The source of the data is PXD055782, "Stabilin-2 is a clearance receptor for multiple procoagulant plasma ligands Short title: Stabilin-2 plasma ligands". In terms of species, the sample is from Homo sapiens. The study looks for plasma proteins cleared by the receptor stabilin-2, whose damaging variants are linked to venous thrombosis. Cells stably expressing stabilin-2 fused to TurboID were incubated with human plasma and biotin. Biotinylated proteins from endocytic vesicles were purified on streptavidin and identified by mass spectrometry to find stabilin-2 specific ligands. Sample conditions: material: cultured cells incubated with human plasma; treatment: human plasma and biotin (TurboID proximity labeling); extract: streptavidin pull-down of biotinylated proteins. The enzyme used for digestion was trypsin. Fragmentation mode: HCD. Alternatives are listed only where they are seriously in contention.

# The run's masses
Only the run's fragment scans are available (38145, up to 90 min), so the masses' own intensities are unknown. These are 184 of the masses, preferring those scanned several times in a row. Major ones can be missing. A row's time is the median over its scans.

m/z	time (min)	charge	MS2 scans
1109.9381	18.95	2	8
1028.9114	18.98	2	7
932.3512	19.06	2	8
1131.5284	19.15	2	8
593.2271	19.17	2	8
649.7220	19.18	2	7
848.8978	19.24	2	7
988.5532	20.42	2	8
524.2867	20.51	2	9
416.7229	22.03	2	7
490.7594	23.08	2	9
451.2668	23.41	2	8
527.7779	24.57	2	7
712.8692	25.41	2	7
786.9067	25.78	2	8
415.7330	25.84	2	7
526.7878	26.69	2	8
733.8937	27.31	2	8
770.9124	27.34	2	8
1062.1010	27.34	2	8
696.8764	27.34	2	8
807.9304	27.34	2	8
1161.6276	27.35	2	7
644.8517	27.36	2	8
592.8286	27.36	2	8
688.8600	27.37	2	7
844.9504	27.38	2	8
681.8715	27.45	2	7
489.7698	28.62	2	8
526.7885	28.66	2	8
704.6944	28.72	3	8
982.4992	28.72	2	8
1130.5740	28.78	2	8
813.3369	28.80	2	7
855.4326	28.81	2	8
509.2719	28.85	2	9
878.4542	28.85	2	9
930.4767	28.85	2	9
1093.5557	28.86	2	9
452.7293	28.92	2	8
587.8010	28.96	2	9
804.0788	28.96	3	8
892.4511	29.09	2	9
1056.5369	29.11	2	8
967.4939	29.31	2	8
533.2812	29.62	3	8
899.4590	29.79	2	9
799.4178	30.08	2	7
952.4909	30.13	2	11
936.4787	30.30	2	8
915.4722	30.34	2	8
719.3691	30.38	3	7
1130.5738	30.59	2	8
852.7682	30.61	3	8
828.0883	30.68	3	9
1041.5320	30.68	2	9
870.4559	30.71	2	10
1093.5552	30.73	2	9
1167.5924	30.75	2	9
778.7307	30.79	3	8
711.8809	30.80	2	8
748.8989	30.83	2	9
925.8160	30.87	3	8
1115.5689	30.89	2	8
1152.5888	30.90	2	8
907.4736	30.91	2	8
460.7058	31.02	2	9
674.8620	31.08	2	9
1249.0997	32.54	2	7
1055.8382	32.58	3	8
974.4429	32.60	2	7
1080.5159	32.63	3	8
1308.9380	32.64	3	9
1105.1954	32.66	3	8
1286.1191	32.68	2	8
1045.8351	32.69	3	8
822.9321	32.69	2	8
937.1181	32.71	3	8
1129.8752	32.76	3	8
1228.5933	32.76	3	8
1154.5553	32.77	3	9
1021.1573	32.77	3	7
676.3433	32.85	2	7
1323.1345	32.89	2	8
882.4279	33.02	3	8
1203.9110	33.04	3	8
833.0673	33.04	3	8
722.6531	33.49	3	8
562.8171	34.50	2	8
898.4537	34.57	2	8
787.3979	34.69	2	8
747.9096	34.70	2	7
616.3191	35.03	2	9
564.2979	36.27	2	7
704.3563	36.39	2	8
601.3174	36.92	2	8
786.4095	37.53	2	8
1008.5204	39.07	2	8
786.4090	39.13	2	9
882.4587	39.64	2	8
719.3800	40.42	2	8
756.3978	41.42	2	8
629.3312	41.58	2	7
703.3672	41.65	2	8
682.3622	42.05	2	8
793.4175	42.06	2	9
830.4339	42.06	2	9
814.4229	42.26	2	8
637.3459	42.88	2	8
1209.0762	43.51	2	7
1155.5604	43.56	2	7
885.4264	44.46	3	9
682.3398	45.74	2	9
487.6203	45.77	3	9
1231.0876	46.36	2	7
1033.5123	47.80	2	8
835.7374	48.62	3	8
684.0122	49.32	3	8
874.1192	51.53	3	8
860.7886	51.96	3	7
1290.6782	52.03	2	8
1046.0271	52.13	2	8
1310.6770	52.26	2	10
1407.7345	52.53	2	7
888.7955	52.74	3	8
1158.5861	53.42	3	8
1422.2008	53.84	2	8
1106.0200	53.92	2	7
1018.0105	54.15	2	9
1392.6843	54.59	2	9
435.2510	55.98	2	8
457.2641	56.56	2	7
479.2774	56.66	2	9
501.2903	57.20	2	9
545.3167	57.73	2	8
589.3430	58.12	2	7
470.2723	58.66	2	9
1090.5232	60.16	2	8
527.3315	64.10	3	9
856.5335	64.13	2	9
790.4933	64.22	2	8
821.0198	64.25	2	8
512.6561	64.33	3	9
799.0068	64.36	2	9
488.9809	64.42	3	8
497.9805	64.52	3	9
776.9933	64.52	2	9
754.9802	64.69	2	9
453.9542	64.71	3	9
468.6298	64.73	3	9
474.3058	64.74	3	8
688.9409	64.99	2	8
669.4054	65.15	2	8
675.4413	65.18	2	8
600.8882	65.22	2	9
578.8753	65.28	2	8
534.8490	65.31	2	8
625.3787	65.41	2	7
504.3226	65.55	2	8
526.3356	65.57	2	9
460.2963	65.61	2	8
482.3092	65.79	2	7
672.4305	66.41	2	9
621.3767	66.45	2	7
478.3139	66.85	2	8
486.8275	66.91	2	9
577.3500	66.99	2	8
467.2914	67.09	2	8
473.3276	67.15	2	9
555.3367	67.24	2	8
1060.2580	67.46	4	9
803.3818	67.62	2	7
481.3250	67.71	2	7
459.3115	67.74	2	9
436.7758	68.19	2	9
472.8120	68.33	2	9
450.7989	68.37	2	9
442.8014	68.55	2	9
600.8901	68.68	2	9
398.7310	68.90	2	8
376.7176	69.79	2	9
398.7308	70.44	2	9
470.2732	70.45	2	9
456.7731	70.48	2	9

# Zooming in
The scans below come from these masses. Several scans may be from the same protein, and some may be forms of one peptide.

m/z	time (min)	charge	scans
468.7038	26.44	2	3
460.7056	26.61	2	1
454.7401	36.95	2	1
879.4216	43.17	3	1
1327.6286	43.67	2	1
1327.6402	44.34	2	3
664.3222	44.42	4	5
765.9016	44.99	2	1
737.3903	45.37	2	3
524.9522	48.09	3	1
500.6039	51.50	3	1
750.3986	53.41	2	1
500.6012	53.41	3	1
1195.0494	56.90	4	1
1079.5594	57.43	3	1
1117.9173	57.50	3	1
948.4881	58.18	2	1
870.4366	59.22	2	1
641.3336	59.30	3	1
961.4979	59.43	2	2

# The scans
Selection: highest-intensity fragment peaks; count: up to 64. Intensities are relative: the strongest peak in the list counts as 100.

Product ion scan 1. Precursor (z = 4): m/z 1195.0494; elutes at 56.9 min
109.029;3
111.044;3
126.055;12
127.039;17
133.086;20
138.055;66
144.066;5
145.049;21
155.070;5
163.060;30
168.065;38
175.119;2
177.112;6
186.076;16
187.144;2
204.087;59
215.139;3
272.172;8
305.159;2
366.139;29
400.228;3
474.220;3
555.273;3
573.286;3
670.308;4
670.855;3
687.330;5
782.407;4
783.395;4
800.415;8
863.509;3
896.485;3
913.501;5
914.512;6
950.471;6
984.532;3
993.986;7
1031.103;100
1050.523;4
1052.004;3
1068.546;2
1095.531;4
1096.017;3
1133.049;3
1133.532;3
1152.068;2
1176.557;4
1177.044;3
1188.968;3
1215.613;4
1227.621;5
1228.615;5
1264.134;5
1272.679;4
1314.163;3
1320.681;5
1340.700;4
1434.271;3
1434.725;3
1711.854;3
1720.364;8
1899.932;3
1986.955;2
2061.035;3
Leading candidate: unidentified

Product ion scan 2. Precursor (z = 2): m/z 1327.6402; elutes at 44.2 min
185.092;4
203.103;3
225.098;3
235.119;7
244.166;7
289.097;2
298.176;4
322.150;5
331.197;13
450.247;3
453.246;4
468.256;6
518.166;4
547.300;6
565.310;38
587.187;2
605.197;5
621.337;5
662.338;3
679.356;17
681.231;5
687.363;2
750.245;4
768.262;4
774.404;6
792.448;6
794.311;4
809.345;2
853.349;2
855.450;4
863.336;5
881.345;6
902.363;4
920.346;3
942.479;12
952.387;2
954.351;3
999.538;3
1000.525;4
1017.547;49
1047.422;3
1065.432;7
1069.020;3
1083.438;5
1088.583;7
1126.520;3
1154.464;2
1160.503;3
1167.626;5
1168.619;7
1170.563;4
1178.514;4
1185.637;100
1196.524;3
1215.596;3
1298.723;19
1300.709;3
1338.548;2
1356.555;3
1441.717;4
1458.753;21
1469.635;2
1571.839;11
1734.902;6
Leading candidate: TTLSN[Deamidated]GGC[Carbamidomethyl]QYLC[Carbamidomethyl]LPAPQINPHSPK (confidence 95%)
Peak identities:
  244.17 y2
  331.20 y3
  468.26 y4
  565.31 y5
  679.36 y6
  1017.55 y9
  1088.58 y10
  1185.64 y11
  1298.72 y12
  1458.75 y13
  1571.84 y14
  1734.90 y15
  1069.02 y19 2+
  203.10 b2
  1083.44 b10
  1196.52 b11
  1356.56 b12
  1469.64 b13
  450.25 y4-H2O
  547.30 y5-H2O
  999.54 y9-H2O
  1000.53 y9-NH3
  1167.63 y11-H2O
  1168.62 y11-NH3
  1441.72 y13-NH3
  185.09 b2-H2O
  298.18 b3-H2O
  902.36 b9-H2O
  1065.43 b10-H2O
  1178.51 b11-H2O
  1338.55 b12-H2O
  225.10 internal HS
  235.12 internal PH
  289.10 internal C[Carbamidomethyl]Q
  322.15 internal PHS
  453.25 internal PQIN
  621.34 internal PAPQIN

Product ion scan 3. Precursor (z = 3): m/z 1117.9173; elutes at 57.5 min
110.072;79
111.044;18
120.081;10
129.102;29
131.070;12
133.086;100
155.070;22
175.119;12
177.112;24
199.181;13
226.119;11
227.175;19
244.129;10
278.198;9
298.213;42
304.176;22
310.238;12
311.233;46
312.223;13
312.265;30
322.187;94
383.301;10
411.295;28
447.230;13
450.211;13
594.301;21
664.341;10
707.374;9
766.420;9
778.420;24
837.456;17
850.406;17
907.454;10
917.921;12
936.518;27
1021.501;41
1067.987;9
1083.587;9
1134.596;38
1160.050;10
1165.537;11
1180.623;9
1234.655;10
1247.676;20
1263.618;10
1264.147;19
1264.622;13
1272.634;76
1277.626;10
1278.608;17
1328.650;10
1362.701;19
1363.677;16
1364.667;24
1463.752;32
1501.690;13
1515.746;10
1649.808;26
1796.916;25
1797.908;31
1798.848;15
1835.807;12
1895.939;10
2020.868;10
Leading candidate: LAHPFSLAVFEDKVFWTDIINEAIFSANR via the M+1 peak (confidence 99%)
Peak identities:
  175.12 y1
  447.23 y4
  594.30 y5
  707.37 y6
  778.42 y7
  907.45 y8
  1021.50 y9
  1134.60 y10
  1247.68 y11
  1362.70 y12
  1463.75 y13
  1649.81 y14
  1796.92 y15
  1895.94 y16
  322.19 b3
  766.42 b7
  837.46 b8
  936.52 b9
  1083.59 b10
  664.34 b12 2+
  304.18 b3-H2O
  199.18 internal II-CO
  227.18 internal II
  244.13 internal DK
  110.07 immonium H
  120.08 immonium F
  1797.91 y15 13C

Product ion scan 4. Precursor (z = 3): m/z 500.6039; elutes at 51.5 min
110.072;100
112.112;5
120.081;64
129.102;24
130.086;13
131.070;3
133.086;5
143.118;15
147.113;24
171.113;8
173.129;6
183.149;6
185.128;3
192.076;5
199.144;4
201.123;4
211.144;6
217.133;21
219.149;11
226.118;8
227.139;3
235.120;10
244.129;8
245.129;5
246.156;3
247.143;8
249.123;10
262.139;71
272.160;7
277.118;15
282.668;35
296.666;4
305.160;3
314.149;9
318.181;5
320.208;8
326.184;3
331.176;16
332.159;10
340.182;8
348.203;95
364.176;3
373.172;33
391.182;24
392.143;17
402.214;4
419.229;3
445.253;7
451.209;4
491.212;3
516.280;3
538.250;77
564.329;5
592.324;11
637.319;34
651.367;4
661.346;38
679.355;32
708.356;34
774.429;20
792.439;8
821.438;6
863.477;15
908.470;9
Leading candidate: [Delta:H(2)C(2)]-LAHPFSLAVFEDK (confidence 85%)
Peak identities:
  147.11 y1
  262.14 y2
  391.18 y3
  538.25 y4
  637.32 y5
  708.36 y6
  821.44 y7
  908.47 y8
  211.14 b2
  348.20 b3
  445.25 b4
  592.32 b5
  296.67 b5 2+
  679.36 b6
  340.18 b6 2+
  792.44 b7
  863.48 b8
  129.10 y1-H2O
  130.09 y1-NH3
  244.13 y2-H2O
  373.17 y3-H2O
  402.21 y7-H2O 2+
  661.35 b6-H2O
  331.18 b6-H2O 2+
  774.43 b7-H2O
  112.11 a1
  183.15 a2
  320.21 a3
  564.33 a5
  143.12 internal AV-CO
  171.11 internal AV
  173.13 internal SL-CO
  185.13 internal LA
  201.12 internal SL
  217.13 internal PF-CO
  219.15 internal VF-CO
  235.12 internal HP
  245.13 internal PF
  247.14 internal VF
  249.12 internal FE-CO
  272.16 internal SLA
  277.12 internal FE
  314.15 internal PFS-H2O
  318.18 internal AVF
  332.16 internal PFS
  392.14 internal FED
  419.23 internal FSLA
  491.21 internal VFED
  516.28 internal PFSLA
  110.07 immonium H
  120.08 immonium F

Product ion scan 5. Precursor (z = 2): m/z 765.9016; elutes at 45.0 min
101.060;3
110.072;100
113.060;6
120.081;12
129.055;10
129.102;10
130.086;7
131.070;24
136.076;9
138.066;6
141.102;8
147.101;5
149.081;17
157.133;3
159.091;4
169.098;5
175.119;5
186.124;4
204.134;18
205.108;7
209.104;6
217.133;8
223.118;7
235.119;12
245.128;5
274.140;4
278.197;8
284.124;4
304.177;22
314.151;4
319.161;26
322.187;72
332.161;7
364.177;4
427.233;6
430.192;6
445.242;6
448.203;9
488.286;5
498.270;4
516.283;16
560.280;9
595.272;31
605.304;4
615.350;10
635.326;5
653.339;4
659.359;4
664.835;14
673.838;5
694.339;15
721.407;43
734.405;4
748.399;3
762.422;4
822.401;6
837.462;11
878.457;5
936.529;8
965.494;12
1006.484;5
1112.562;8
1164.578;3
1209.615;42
Leading candidate: LAHPFSLAVFEDK[Carbamidomethyl] (confidence 55%); alternatively LAHPFSLAVFED[Carbamidomethyl]K (confidence 20%)
Peak identities (top candidate):
  204.13 y1
  319.16 y2
  448.20 y3
  595.27 y4
  694.34 y5
  878.46 y7
  965.49 y8
  1112.56 y9
  1209.62 y10
  673.84 y11 2+
  322.19 b3
  653.34 b6
  837.46 b8
  936.53 b9
  186.12 y1-H2O
  430.19 y3-H2O
  664.84 y11-H2O 2+
  304.18 b3-H2O
  635.33 b6-H2O
  157.13 a2
  209.10 internal AH
  217.13 internal PF-CO
  235.12 internal HP
  245.13 internal PF
  314.15 internal PFS-H2O
  332.16 internal PFS
  445.24 internal PFSL
  516.28 internal PFSLA
  615.35 internal PFSLAV
  110.07 immonium H
  120.08 immonium F

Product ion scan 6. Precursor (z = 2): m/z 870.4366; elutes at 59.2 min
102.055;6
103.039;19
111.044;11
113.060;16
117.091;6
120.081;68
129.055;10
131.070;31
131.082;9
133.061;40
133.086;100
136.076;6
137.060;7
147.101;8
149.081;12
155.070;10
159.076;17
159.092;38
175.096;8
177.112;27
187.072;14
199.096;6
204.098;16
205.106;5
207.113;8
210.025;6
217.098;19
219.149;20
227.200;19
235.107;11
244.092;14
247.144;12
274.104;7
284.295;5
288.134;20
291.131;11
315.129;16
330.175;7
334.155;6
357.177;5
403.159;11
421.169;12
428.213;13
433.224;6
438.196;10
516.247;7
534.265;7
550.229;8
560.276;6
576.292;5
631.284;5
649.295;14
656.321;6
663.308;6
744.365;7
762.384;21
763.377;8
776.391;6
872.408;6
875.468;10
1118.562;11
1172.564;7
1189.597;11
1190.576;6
Leading candidate: VFWTDIINEAIFSAN (confidence 99%)
Peak identities:
  133.06 y1
  204.10 y2
  291.13 y3
  438.20 y4
  247.14 b2
  433.22 b3
  534.27 b4
  649.30 b5
  762.38 b6
  875.47 b7
  1118.56 b9
  1189.60 b10
  187.07 y2-NH3
  274.10 y3-NH3
  421.17 y4-NH3
  631.28 b5-H2O
  744.37 b6-H2O
  1172.56 b10-NH3
  219.15 a2
  315.13 internal NEA
  357.18 internal INE
  403.16 internal WTD
  428.21 internal INEA
  516.25 internal WTDI
  550.23 internal FWTD
  102.06 immonium E
  120.08 immonium F
  159.09 immonium W

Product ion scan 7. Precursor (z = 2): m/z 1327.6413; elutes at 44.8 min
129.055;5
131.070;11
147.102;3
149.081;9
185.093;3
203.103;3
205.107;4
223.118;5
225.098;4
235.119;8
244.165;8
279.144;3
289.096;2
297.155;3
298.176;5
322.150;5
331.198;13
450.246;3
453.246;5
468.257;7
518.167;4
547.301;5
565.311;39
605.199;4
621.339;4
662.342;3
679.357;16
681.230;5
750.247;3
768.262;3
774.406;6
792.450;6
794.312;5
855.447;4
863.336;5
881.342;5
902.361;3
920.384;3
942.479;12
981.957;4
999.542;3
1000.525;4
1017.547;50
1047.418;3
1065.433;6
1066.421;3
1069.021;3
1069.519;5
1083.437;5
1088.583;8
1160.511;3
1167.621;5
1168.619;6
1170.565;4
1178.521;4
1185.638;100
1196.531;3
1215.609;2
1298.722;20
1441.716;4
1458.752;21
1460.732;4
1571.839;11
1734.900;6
The same precursor as scan 2. Shared peaks include that scan's y9, y10, y11, y12, y13, y14, y15 and y19 2+.
Leading candidate: TTLSN[Deamidated]GGC[Carbamidomethyl]QYLC[Carbamidomethyl]LPAPQINPHSPK (confidence 95%)
Peak identities:
  244.17 y2
  331.20 y3
  468.26 y4
  565.31 y5
  679.36 y6
  1017.55 y9
  1088.58 y10
  1185.64 y11
  1298.72 y12
  1458.75 y13
  1571.84 y14
  1734.90 y15
  1069.02 y19 2+
  203.10 b2
  920.38 b9
  1083.44 b10
  1196.53 b11
  450.25 y4-H2O
  547.30 y5-H2O
  999.54 y9-H2O
  1000.53 y9-NH3
  1167.62 y11-H2O
  1168.62 y11-NH3
  1441.72 y13-NH3
  185.09 b2-H2O
  298.18 b3-H2O
  902.36 b9-H2O
  1065.43 b10-H2O
  1066.42 b10-NH3
  1178.52 b11-H2O
  225.10 internal HS
  235.12 internal PH
  289.10 internal C[Carbamidomethyl]Q
  297.16 internal APQ
  322.15 internal PHS
  453.25 internal PQIN
  621.34 internal PAPQIN
  1069.52 y19 2+ 13C

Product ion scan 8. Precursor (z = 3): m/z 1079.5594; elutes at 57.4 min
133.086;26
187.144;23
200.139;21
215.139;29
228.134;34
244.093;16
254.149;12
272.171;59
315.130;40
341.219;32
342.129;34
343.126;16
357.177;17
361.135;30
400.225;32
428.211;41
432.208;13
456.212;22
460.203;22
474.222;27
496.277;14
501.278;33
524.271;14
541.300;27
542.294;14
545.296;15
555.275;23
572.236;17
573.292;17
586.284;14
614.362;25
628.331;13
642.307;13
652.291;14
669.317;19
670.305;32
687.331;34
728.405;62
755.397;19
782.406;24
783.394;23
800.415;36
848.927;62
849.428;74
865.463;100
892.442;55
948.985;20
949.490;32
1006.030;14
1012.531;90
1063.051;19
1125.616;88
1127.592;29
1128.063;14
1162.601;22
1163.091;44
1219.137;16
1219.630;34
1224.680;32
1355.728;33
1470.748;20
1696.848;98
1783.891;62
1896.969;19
Leading candidate: LTGSDVNLLAENLLSPEDMVLFHNLTQPR (confidence 99%)
Peak identities:
  272.17 y2
  501.28 y4
  614.36 y5
  728.41 y6
  865.46 y7
  1012.53 y8
  1125.62 y9
  1224.68 y10
  1355.73 y11
  1470.75 y12
  1696.85 y14
  848.93 y14 2+
  1783.89 y15
  892.44 y15 2+
  1896.97 y16
  948.99 y16 2+
  1219.14 y21 2+
  215.14 b2
  474.22 b5
  573.29 b6
  687.33 b7
  800.42 b8
  254.15 b3-H2O
  456.21 b5-H2O
  555.28 b6-H2O
  669.32 b7-H2O
  670.31 b7-NH3
  782.41 b8-H2O
  783.39 b8-NH3
  187.14 a2
  545.30 a6
  200.14 internal NL-CO
  228.13 internal NL
  244.09 internal EN
  315.13 internal AEN
  341.22 internal NLL
  342.13 internal PED
  357.18 internal ENL
  361.14 internal TGSD
  428.21 internal LAEN
  572.24 internal PEDMV
  849.43 y14 2+ 13C
  949.49 y16 2+ 13C
  1219.63 y21 2+ 13C

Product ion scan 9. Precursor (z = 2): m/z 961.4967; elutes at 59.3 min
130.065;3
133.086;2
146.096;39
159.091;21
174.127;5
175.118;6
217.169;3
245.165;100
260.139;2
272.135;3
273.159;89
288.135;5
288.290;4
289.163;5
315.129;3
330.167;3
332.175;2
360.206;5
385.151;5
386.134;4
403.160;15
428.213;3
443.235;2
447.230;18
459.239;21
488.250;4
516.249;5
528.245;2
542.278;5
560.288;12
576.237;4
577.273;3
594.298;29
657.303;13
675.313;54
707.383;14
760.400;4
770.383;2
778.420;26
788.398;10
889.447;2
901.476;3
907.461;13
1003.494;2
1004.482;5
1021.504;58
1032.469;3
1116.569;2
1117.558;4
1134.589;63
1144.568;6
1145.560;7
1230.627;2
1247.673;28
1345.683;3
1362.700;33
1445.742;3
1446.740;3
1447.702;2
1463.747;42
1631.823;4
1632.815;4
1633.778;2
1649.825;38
Leading candidate: [Delta:H(2)C(2)]-VFWTDIINEAIFSANR (confidence 85%)
Peak identities:
  175.12 y1
  289.16 y2
  447.23 y4
  594.30 y5
  707.38 y6
  778.42 y7
  907.46 y8
  1021.50 y9
  1134.59 y10
  1247.67 y11
  1362.70 y12
  1463.75 y13
  1649.83 y14
  273.16 b2
  459.24 b3
  560.29 b4
  675.31 b5
  788.40 b6
  901.48 b7
  1144.57 b9
  272.14 y2-NH3
  577.27 y5-NH3
  889.45 y8-H2O
  1003.49 y9-H2O
  1004.48 y9-NH3
  1116.57 y10-H2O
  1117.56 y10-NH3
  1345.68 y12-NH3
  1445.74 y13-H2O
  1631.82 y14-H2O
  542.28 b4-H2O
  657.30 b5-H2O
  770.38 b6-H2O
  245.17 a2
  760.40 a6
  260.14 internal WT-CO
  288.14 internal WT
  315.13 internal NEA
  330.17 internal TDI
  385.15 internal WTD-H2O
  403.16 internal WTD
  428.21 internal INEA
  159.09 immonium W
  1446.74 y13-H2O 13C
  1632.82 y14-H2O 13C

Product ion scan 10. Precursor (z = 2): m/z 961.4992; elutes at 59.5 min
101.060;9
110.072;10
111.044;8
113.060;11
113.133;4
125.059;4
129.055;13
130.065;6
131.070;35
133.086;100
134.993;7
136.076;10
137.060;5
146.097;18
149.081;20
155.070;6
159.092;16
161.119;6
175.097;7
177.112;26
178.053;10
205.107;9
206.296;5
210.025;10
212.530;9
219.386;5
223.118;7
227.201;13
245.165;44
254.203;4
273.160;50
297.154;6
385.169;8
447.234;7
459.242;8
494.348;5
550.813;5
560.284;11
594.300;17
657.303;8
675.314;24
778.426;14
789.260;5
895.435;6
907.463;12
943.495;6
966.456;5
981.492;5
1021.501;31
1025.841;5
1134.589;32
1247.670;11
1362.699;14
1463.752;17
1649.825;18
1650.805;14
Same precursor as scan 9 and at about the same time. Shared peaks include scan 9's y7, y8, y9, y10, y11, y12, y13 and y14.
Leading candidate: [Delta:H(2)C(2)]-VFWTDIINEAIFSANR (confidence 85%)
Peak identities:
  447.23 y4
  594.30 y5
  778.43 y7
  907.46 y8
  1021.50 y9
  1134.59 y10
  1247.67 y11
  1362.70 y12
  1463.75 y13
  1649.83 y14
  273.16 b2
  459.24 b3
  560.28 b4
  675.31 b5
  657.30 b5-H2O
  245.17 a2
  159.09 immonium W

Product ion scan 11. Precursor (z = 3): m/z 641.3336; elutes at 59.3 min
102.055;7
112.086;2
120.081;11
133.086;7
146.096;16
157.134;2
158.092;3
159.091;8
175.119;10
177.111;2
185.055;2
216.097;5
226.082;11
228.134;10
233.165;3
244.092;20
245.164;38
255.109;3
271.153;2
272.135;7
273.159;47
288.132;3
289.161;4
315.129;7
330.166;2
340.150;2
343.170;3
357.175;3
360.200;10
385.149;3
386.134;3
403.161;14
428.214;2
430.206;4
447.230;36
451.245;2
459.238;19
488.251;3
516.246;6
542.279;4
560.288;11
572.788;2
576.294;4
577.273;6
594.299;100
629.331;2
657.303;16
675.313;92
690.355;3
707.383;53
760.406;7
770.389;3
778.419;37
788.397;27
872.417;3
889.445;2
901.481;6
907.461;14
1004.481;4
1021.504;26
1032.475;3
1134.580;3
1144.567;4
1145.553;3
The same neutral mass as scan 9, in a different charge state and at about the same time. Recurring here: that scan's y2, y4, y5, y6, y7, y8, y9 and y10.
Leading candidate: [Delta:H(2)C(2)]-VFWTDIINEAIFSANR (confidence 90%)
Peak identities:
  175.12 y1
  289.16 y2
  360.20 y3
  447.23 y4
  594.30 y5
  707.38 y6
  778.42 y7
  907.46 y8
  1021.50 y9
  1134.58 y10
  273.16 b2
  459.24 b3
  560.29 b4
  675.31 b5
  788.40 b6
  901.48 b7
  1144.57 b9
  158.09 y1-NH3
  271.15 y2-H2O
  272.14 y2-NH3
  343.17 y3-NH3
  430.21 y4-NH3
  576.29 y5-H2O
  577.27 y5-NH3
  690.36 y6-NH3
  760.41 y7-H2O
  889.45 y8-H2O
  1004.48 y9-NH3
  542.28 b4-H2O
  657.30 b5-H2O
  770.39 b6-H2O
  245.16 a2
  216.10 internal NE-CO
  226.08 internal NE-H2O
  228.13 internal IN
  244.09 internal NE
  288.13 internal WT
  315.13 internal NEA
  330.17 internal TDI
  357.18 internal INE
  385.15 internal WTD-H2O
  403.16 internal WTD
  428.21 internal INEA
  516.25 internal WTDI
  102.06 immonium E
  112.09 immonium R-NH3
  120.08 immonium F
  159.09 immonium W

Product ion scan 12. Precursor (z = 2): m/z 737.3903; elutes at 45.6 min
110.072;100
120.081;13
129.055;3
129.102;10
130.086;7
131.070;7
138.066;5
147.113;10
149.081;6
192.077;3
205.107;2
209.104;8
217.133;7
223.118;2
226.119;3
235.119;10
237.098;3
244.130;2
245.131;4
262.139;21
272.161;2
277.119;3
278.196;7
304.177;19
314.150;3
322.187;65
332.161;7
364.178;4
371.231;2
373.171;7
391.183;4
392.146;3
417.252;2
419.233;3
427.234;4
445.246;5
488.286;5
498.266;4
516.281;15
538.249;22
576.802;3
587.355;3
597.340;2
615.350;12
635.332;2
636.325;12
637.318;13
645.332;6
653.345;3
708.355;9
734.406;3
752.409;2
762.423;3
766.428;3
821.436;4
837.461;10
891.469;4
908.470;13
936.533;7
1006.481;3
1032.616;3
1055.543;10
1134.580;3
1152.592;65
Compared with scan 4, the neutral mass is about 26.02 Da lighter. Shared peaks include scan 4's y1, y2, y3, y4, y5, y6, y7 and y8. Moved by the same mass: that scan's b3 to 322.19, b4 to 419.23, b6 to 653.35, b7 to 766.43, b8 to 837.46.
Leading candidate: LAHPFSLAVFEDK (confidence 99%)
Peak identities:
  147.11 y1
  262.14 y2
  391.18 y3
  538.25 y4
  637.32 y5
  708.36 y6
  821.44 y7
  908.47 y8
  1055.54 y9
  1152.59 y10
  576.80 y10 2+
  645.33 y11 2+
  322.19 b3
  419.23 b4
  653.35 b6
  766.43 b7
  837.46 b8
  936.53 b9
  129.10 y1-H2O
  130.09 y1-NH3
  244.13 y2-H2O
  373.17 y3-H2O
  1134.58 y10-H2O
  636.33 y11-H2O 2+
  304.18 b3-H2O
  635.33 b6-H2O
  209.10 internal AH
  235.12 internal HP
  272.16 internal SLA
  277.12 internal FE
  314.15 internal PFS-H2O
  332.16 internal PFS
  371.23 internal SLAV
  392.15 internal FED
  445.25 internal PFSL
  516.28 internal PFSLA
  615.35 internal PFSLAV
  110.07 immonium H
  120.08 immonium F

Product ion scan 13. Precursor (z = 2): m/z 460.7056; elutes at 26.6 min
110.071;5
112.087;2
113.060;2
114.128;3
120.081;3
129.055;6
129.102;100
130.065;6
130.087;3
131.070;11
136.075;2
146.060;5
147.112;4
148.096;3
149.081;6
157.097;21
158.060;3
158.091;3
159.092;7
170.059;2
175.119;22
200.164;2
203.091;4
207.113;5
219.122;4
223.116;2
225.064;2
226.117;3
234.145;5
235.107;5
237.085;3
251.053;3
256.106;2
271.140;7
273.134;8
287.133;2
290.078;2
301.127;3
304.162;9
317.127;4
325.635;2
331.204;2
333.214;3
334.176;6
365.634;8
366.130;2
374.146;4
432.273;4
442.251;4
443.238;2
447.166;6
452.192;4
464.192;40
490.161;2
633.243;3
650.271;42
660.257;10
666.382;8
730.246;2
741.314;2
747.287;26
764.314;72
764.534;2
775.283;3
Leading candidate: GVNWC[Carbamidomethyl]ER (confidence 99%)
Peak identities:
  175.12 y1
  304.16 y2
  464.19 y3
  650.27 y4
  764.31 y5
  157.10 b2
  271.14 b3
  158.09 y1-NH3
  287.13 y2-NH3
  447.17 y3-NH3
  633.24 y4-NH3
  317.13 y4-NH3 2+
  747.29 y5-NH3
  374.15 y5-NH3 2+
  129.10 a2
  452.19 p-NH3 2+
  273.13 internal NW-CO
  290.08 internal C[Carbamidomethyl]E
  301.13 internal NW
  112.09 immonium R-NH3
  159.09 immonium W

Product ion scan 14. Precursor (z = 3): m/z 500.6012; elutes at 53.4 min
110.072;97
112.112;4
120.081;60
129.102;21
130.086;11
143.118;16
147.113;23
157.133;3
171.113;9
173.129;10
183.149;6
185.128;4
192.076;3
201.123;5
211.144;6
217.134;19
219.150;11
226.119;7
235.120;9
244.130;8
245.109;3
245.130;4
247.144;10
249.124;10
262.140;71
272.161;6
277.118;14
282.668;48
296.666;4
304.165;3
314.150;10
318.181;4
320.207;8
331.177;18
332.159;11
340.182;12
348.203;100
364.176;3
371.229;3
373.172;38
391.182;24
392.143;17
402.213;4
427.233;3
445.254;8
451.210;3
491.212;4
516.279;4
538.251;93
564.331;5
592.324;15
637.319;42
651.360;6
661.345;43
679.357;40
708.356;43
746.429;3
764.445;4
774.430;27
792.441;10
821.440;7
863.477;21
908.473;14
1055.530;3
The same precursor as scan 4, but 2 min later. The peaks in common include that scan's y1, y2, y3, y4, y5, y6, y7 and y8.
Leading candidate: [Delta:H(2)C(2)]-LAHPFSLAVFEDK (confidence 85%)
Peak identities:
  147.11 y1
  262.14 y2
  391.18 y3
  538.25 y4
  637.32 y5
  708.36 y6
  821.44 y7
  908.47 y8
  211.14 b2
  348.20 b3
  445.25 b4
  592.32 b5
  296.67 b5 2+
  679.36 b6
  340.18 b6 2+
  792.44 b7
  863.48 b8
  129.10 y1-H2O
  130.09 y1-NH3
  244.13 y2-H2O
  373.17 y3-H2O
  661.35 b6-H2O
  331.18 b6-H2O 2+
  774.43 b7-H2O
  112.11 a1
  183.15 a2
  320.21 a3
  564.33 a5
  651.36 a6
  764.45 a7
  143.12 internal AV-CO
  157.13 internal LA-CO
  171.11 internal AV
  173.13 internal SL-CO
  185.13 internal LA
  201.12 internal SL
  217.13 internal PF-CO
  219.15 internal VF-CO
  235.12 internal HP
  245.13 internal PF
  247.14 internal VF
  249.12 internal FE-CO
  272.16 internal SLA
  277.12 internal FE
  314.15 internal PFS-H2O
  318.18 internal AVF
  332.16 internal PFS
  371.23 internal SLAV
  392.14 internal FED
  491.21 internal VFED
  516.28 internal PFSLA
  110.07 immonium H
  120.08 immonium F

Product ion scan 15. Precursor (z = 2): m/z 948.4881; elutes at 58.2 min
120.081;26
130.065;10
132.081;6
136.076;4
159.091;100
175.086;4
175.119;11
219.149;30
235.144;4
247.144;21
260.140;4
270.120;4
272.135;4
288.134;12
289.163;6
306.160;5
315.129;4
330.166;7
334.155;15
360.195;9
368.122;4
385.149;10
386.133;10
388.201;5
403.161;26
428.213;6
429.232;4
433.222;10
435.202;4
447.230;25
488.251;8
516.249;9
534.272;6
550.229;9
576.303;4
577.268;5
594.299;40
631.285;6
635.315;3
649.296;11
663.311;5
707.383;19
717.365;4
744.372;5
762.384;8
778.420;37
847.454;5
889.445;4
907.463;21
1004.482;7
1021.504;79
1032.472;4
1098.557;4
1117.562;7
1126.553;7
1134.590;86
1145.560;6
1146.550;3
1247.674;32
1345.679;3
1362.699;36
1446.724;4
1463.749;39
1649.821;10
Compared with scan 9, the neutral mass is about 26.02 Da lighter. Shared peaks include scan 9's y7, y8, y9, y10, y11, y12, y13 and y14. Moved by the same mass: that scan's b2 to 247.14, b3 to 433.22, b4 to 534.27, b5 to 649.30, b6 to 762.38.
Leading candidate: VFWTDIINEAIFSANR (confidence 99%)
Peak identities:
  175.12 y1
  289.16 y2
  360.20 y3
  447.23 y4
  594.30 y5
  707.38 y6
  778.42 y7
  907.46 y8
  1021.50 y9
  1134.59 y10
  1247.67 y11
  1362.70 y12
  1463.75 y13
  1649.82 y14
  247.14 b2
  433.22 b3
  534.27 b4
  649.30 b5
  762.38 b6
  272.14 y2-NH3
  577.27 y5-NH3
  889.45 y8-H2O
  1004.48 y9-NH3
  1117.56 y10-NH3
  1345.68 y12-NH3
  1446.72 y13-NH3
  631.29 b5-H2O
  744.37 b6-H2O
  219.15 a2
  260.14 internal WT-CO
  288.13 internal WT
  306.16 internal FW-CO
  315.13 internal NEA
  330.17 internal TDI
  334.16 internal FW
  385.15 internal WTD-H2O
  403.16 internal WTD
  428.21 internal INEA
  435.20 internal FWT
  516.25 internal WTDI
  550.23 internal FWTD
  120.08 immonium F
  159.09 immonium W

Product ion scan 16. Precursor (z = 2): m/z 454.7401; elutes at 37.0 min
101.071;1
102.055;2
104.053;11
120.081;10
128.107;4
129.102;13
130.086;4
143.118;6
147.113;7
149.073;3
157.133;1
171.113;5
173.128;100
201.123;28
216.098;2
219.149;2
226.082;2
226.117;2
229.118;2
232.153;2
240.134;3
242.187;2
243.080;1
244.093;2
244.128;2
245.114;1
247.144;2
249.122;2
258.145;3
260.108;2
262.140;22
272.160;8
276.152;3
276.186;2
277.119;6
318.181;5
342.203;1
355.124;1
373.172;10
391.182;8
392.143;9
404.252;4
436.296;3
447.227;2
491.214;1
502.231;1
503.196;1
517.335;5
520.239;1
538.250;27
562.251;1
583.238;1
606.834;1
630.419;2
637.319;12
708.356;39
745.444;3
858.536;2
Relative to scan 12, this peptide measures about 565.30 Da lighter. Shared peaks include scan 12's y1, y2, y3, y4, y5 and y6. Moved by the same mass: that scan's b7 to 201.12 (b2 here), b8 to 272.16 (b3 here).
Leading candidate: SLAVFEDK (confidence 99%)
Peak identities:
  147.11 y1
  262.14 y2
  391.18 y3
  538.25 y4
  637.32 y5
  708.36 y6
  201.12 b2
  272.16 b3
  129.10 y1-H2O
  130.09 y1-NH3
  244.13 y2-H2O
  245.11 y2-NH3
  373.17 y3-H2O
  520.24 y4-H2O
  173.13 a2
  143.12 internal AV-CO
  171.11 internal AV
  219.15 internal VF-CO
  247.14 internal VF
  249.12 internal FE-CO
  277.12 internal FE
  318.18 internal AVF
  392.14 internal FED
  447.23 internal AVFE
  491.21 internal VFED
  102.06 immonium E
  120.08 immonium F

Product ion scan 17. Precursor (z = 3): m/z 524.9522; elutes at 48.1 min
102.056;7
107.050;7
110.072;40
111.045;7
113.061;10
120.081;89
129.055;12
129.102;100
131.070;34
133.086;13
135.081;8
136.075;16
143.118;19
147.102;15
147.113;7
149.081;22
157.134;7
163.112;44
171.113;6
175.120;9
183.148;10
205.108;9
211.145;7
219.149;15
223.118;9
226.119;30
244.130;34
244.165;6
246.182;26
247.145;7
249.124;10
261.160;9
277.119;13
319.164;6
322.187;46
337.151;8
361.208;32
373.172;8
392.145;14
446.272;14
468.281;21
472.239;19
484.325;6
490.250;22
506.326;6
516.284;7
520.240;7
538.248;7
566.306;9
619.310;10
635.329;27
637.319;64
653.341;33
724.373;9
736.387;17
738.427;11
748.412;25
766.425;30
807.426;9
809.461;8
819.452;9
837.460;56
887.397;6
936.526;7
Relative to scan 12, the neutral mass is about 99.07 Da heavier. The peaks in common include scan 12's b3, b6, b7, b8 and b9. Shifted by that mass: that scan's y1 to 246.18 (y2 here), y2 to 361.21 (y3 here), y3 to 490.25 (y4 here), y4 to 637.32 (y5 here), y5 to 736.39 (y6 here).
Leading candidate: LAHPFSLAVFEDKV (confidence 99%)
Peak identities:
  246.18 y2
  361.21 y3
  490.25 y4
  637.32 y5
  319.16 y5 2+
  736.39 y6
  807.43 y7
  322.19 b3
  566.31 b5
  653.34 b6
  766.43 b7
  837.46 b8
  936.53 b9
  472.24 y4-H2O
  619.31 y5-H2O
  635.33 b6-H2O
  748.41 b7-H2O
  819.45 b8-H2O
  157.13 a2
  738.43 a7
  809.46 a8
  143.12 internal AV-CO
  171.11 internal AV
  219.15 internal VF-CO
  244.13 internal DK
  247.15 internal VF
  249.12 internal FE-CO
  277.12 internal FE
  373.17 internal EDK
  392.15 internal FED
  516.28 internal PFSLA
  520.24 internal FEDK
  102.06 immonium E
  110.07 immonium H
  120.08 immonium F

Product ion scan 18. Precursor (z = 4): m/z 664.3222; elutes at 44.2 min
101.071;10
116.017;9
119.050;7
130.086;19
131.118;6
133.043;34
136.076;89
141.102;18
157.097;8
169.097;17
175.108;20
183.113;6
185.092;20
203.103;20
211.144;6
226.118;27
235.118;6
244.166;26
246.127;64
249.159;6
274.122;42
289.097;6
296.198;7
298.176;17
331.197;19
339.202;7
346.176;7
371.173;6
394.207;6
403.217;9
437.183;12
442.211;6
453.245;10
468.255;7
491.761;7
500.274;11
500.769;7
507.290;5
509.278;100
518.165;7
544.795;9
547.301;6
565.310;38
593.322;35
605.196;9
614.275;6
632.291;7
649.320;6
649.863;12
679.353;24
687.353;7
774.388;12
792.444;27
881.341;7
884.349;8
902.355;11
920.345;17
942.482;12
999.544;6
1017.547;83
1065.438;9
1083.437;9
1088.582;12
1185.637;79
Same neutral mass as scan 2, at another charge and at about the same time. Shared peaks include that scan's y2, y3, y4, y5, y6, y9, y10 and y11.
Leading candidate: TTLSN[Deamidated]GGC[Carbamidomethyl]QYLC[Carbamidomethyl]LPAPQINPHSPK (confidence 90%)
Peak identities:
  244.17 y2
  331.20 y3
  468.26 y4
  565.31 y5
  679.35 y6
  792.44 y7
  1017.55 y9
  509.28 y9 2+
  1088.58 y10
  544.80 y10 2+
  1185.64 y11
  593.32 y11 2+
  649.86 y12 2+
  203.10 b2
  403.22 b4
  632.29 b7
  1083.44 b10
  130.09 y1-NH3
  157.10 y3-H2O 2+
  226.12 y4-NH3 2+
  547.30 y5-H2O
  999.54 y9-H2O
  500.27 y9-H2O 2+
  500.77 y9-NH3 2+
  185.09 b2-H2O
  298.18 b3-H2O
  614.28 b7-H2O
  1065.44 b10-H2O
  175.11 a2
  141.10 internal PA-CO
  169.10 internal PA
  211.14 internal LP
  235.12 internal PH
  246.13 internal LC[Carbamidomethyl]-CO
  274.12 internal LC[Carbamidomethyl]
  289.10 internal C[Carbamidomethyl]Q
  339.20 internal PQI
  371.17 internal C[Carbamidomethyl]LP
  394.21 internal PAPQ
  437.18 internal YLC[Carbamidomethyl]
  442.21 internal C[Carbamidomethyl]LPA
  453.25 internal PQIN
  507.29 internal PAPQI
  687.35 internal PQINPH
  101.07 immonium Q
  133.04 immonium C(cam)
  136.08 immonium Y

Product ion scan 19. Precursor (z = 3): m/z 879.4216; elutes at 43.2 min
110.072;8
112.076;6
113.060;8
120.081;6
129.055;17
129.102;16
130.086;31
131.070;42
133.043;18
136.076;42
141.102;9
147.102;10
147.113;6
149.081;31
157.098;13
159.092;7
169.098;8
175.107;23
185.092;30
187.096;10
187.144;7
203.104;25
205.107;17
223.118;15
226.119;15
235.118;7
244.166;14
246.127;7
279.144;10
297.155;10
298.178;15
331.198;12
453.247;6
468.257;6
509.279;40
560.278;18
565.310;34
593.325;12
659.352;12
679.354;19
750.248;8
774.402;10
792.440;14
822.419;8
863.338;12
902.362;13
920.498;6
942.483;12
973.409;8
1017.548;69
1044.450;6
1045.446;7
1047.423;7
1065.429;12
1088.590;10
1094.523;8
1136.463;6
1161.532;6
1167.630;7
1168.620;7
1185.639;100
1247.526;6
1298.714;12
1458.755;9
Leading candidate: TTLSN[Ammonia-loss]GGC[Carbamidomethyl]QYLC[Carbamidomethyl]LPAPQINPHSPK (confidence 45%); alternatively TTLSNGGC[Carbamidomethyl]Q[Ammonia-loss]YLC[Carbamidomethyl]LPAPQINPHSPK (confidence 25%)
Peak identities (top candidate):
  147.11 y1
  244.17 y2
  331.20 y3
  468.26 y4
  565.31 y5
  679.35 y6
  792.44 y7
  920.50 y8
  1017.55 y9
  509.28 y9 2+
  1088.59 y10
  1185.64 y11
  593.33 y11 2+
  1298.71 y12
  1458.76 y13
  203.10 b2
  902.36 b9
  1065.43 b10
  129.10 y1-H2O
  130.09 y1-NH3
  157.10 y3-H2O 2+
  226.12 y4-NH3 2+
  1167.63 y11-H2O
  1168.62 y11-NH3
  185.09 b2-H2O
  298.18 b3-H2O
  1047.42 b10-H2O
  175.11 a2
  141.10 internal PA-CO
  169.10 internal PA
  235.12 internal PH
  297.16 internal APQ
  453.25 internal PQIN
  110.07 immonium H
  133.04 immonium C(cam)
  136.08 immonium Y

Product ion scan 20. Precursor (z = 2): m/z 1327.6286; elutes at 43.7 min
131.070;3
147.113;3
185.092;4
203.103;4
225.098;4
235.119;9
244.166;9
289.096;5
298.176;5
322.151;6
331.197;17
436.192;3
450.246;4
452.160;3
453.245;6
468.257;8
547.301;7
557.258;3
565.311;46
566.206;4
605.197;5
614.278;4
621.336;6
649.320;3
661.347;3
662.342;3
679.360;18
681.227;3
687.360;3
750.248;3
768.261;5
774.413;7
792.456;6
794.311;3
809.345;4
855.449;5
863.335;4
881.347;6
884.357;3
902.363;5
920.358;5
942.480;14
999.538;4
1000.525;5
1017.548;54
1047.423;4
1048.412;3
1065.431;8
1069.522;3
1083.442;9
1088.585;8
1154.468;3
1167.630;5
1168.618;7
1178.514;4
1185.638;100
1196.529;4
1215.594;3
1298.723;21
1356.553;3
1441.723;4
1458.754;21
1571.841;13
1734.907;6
Same neutral mass as scan 18, at another charge. The peaks in common include scan 18's b10, y2, y3, y4, y5, y9, y10 and y11.
Leading candidate: TTLSN[Deamidated]GGC[Carbamidomethyl]QYLC[Carbamidomethyl]LPAPQINPHSPK (confidence 60%); alternatively TTLSNGGC[Carbamidomethyl]Q[Deamidated]YLC[Carbamidomethyl]LPAPQINPHSPK (confidence 10%)
Peak identities (top candidate):
  147.11 y1
  244.17 y2
  331.20 y3
  468.26 y4
  565.31 y5
  1017.55 y9
  1088.59 y10
  1185.64 y11
  1298.72 y12
  1458.75 y13
  1571.84 y14
  1734.91 y15
  203.10 b2
  1083.44 b10
  1196.53 b11
  1356.55 b12
  450.25 y4-H2O
  547.30 y5-H2O
  661.35 y6-H2O
  999.54 y9-H2O
  1000.53 y9-NH3
  1167.63 y11-H2O
  1168.62 y11-NH3
  1441.72 y13-NH3
  185.09 b2-H2O
  298.18 b3-H2O
  557.26 b6-H2O
  614.28 b7-H2O
  902.36 b9-H2O
  1065.43 b10-H2O
  1178.51 b11-H2O
  225.10 internal HS
  235.12 internal PH
  289.10 internal C[Carbamidomethyl]Q
  322.15 internal PHS
  436.19 internal NPHS
  452.16 internal C[Carbamidomethyl]QY
  453.25 internal PQIN
  621.34 internal PAPQIN
  687.36 internal PQINPH

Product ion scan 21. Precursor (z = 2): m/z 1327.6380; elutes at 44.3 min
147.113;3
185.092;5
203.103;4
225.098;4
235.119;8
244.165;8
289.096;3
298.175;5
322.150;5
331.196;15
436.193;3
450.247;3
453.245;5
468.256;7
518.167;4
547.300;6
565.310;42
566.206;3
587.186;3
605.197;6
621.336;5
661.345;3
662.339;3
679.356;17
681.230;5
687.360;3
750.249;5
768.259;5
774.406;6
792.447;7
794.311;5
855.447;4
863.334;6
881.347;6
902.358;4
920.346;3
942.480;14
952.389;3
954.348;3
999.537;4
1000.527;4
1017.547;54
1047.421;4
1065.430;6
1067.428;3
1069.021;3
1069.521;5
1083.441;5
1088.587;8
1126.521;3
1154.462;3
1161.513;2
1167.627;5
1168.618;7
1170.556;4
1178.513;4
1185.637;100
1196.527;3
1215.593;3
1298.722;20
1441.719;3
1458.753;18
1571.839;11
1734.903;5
The same neutral mass as scan 18, at another charge and at about the same time. The peaks in common include that scan's y2, y3, y4, y5, y6, y9, y10 and y11.
Leading candidate: TTLSN[Deamidated]GGC[Carbamidomethyl]QYLC[Carbamidomethyl]LPAPQINPHSPK (confidence 90%); alternatively TTLSNGGC[Carbamidomethyl]Q[Deamidated]YLC[Carbamidomethyl]LPAPQINPHSPK (confidence 5%)
Peak identities (top candidate):
  147.11 y1
  244.17 y2
  331.20 y3
  468.26 y4
  565.31 y5
  679.36 y6
  1017.55 y9
  1088.59 y10
  1185.64 y11
  1298.72 y12
  1458.75 y13
  1571.84 y14
  1734.90 y15
  1069.02 y19 2+
  203.10 b2
  1083.44 b10
  1196.53 b11
  450.25 y4-H2O
  547.30 y5-H2O
  661.35 y6-H2O
  999.54 y9-H2O
  1000.53 y9-NH3
  1167.63 y11-H2O
  1168.62 y11-NH3
  1441.72 y13-NH3
  185.09 b2-H2O
  298.18 b3-H2O
  1065.43 b10-H2O
  1178.51 b11-H2O
  225.10 internal HS
  235.12 internal PH
  289.10 internal C[Carbamidomethyl]Q
  322.15 internal PHS
  436.19 internal NPHS
  453.25 internal PQIN
  621.34 internal PAPQIN
  687.36 internal PQINPH
  1069.52 y19 2+ 13C

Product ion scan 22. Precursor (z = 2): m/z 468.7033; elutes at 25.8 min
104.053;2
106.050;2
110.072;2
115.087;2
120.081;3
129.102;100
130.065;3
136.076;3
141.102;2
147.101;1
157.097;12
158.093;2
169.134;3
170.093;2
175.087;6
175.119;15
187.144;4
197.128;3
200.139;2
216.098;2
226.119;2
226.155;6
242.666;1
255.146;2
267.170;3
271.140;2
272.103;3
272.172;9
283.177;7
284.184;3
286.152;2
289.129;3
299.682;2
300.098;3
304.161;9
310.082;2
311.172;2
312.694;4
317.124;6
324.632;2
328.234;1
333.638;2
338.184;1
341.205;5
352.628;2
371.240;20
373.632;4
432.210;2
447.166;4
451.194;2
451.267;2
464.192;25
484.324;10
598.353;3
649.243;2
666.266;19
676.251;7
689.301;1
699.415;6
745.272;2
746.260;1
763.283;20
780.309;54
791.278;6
Relative to scan 13, the neutral mass is about 16.00 Da heavier. Shared peaks include scan 13's b2, b3, y1, y2 and y3. Shifted by that mass: scan 13's y4 to 666.27, y5 to 780.31.
Leading candidate: GVNW[Oxidation]C[Carbamidomethyl]ER (confidence 90%)
Peak identities:
  175.12 y1
  304.16 y2
  464.19 y3
  666.27 y4
  333.64 y4 2+
  780.31 y5
  157.10 b2
  271.14 b3
  158.09 y1-NH3
  286.15 y2-H2O
  447.17 y3-NH3
  649.24 y4-NH3
  324.63 y4-H2O 2+
  763.28 y5-NH3
  129.10 a2
  289.13 internal NW[Oxidation]-CO
  317.12 internal NW[Oxidation]

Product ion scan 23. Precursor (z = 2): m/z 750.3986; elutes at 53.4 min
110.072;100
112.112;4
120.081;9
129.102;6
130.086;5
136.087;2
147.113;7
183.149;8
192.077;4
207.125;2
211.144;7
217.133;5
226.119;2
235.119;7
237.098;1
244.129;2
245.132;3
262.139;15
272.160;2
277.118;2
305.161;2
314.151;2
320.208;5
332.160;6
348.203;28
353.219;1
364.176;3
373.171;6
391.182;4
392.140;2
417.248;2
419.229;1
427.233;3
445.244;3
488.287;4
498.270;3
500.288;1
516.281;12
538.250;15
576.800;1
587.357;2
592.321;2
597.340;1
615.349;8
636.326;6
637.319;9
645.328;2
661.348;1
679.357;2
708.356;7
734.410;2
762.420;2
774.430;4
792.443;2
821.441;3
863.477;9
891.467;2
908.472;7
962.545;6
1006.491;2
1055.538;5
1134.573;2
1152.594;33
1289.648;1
The same neutral mass as scan 14, at another charge and at about the same time. Recurring here: that scan's y1, y2, y3, y4, y5, y6, y7 and y8.
Leading candidate: [Delta:H(2)C(2)]-LAHPFSLAVFEDK (confidence 85%)
Peak identities:
  147.11 y1
  262.14 y2
  391.18 y3
  538.25 y4
  637.32 y5
  708.36 y6
  821.44 y7
  908.47 y8
  1055.54 y9
  1152.59 y10
  576.80 y10 2+
  1289.65 y11
  645.33 y11 2+
  211.14 b2
  348.20 b3
  592.32 b5
  679.36 b6
  792.44 b7
  863.48 b8
  962.55 b9
  129.10 y1-H2O
  130.09 y1-NH3
  244.13 y2-H2O
  373.17 y3-H2O
  1134.57 y10-H2O
  636.33 y11-H2O 2+
  661.35 b6-H2O
  774.43 b7-H2O
  112.11 a1
  183.15 a2
  320.21 a3
  207.13 internal HP-CO
  235.12 internal HP
  272.16 internal SLA
  277.12 internal FE
  314.15 internal PFS-H2O
  332.16 internal PFS
  419.23 internal FSLA
  445.24 internal PFSL
  516.28 internal PFSLA
  615.35 internal PFSLAV
  110.07 immonium H
  120.08 immonium F

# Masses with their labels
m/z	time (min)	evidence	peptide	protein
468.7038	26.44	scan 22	GVNW[Oxidation]C[Carbamidomethyl]ER	LDLR
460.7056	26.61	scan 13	GVNWC[Carbamidomethyl]ER	LDLR
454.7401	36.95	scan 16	SLAVFEDK	LDLR
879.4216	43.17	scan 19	TTLSN[Ammonia-loss]GGC[Carbamidomethyl]QYLC[Carbamidomethyl]LPAPQINPHSPK (only a guess)	LDLR, if the peptide is right
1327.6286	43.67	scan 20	TTLSN[Deamidated]GGC[Carbamidomethyl]QYLC[Carbamidomethyl]LPAPQINPHSPK (uncertain)	LDLR, if the peptide is right
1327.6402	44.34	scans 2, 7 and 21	TTLSN[Deamidated]GGC[Carbamidomethyl]QYLC[Carbamidomethyl]LPAPQINPHSPK	LDLR
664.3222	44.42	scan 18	TTLSN[Deamidated]GGC[Carbamidomethyl]QYLC[Carbamidomethyl]LPAPQINPHSPK	LDLR
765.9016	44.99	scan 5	LAHPFSLAVFEDK[Carbamidomethyl] (uncertain)	LDLR, if the peptide is right
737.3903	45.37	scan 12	LAHPFSLAVFEDK	LDLR
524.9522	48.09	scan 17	LAHPFSLAVFEDKV	LDLR
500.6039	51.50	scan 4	[Delta:H(2)C(2)]-LAHPFSLAVFEDK	LDLR
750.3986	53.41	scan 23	[Delta:H(2)C(2)]-LAHPFSLAVFEDK	LDLR
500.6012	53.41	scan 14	[Delta:H(2)C(2)]-LAHPFSLAVFEDK	LDLR
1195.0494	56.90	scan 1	unknown	-
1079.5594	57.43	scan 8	LTGSDVNLLAENLLSPEDMVLFHNLTQPR	LDLR
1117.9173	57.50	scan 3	LAHPFSLAVFEDKVFWTDIINEAIFSANR via the M+1 peak	LDLR
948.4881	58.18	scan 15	VFWTDIINEAIFSANR	LDLR
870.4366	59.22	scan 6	VFWTDIINEAIFSAN	LDLR
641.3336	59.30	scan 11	[Delta:H(2)C(2)]-VFWTDIINEAIFSANR	LDLR
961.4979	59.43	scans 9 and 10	[Delta:H(2)C(2)]-VFWTDIINEAIFSANR	LDLR

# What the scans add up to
- Scans 2, 3, 4, 6, 7, 8, 9, 10, 11, 12, 13, 14, 15, 16, 17, 18, 21, 22 and 23: 9 peptides of Low-density lipoprotein receptor (LDLR, P01130). These scans cover residues 605-693 of its 860 residues. Scans 5, 19 and 20 may belong here too.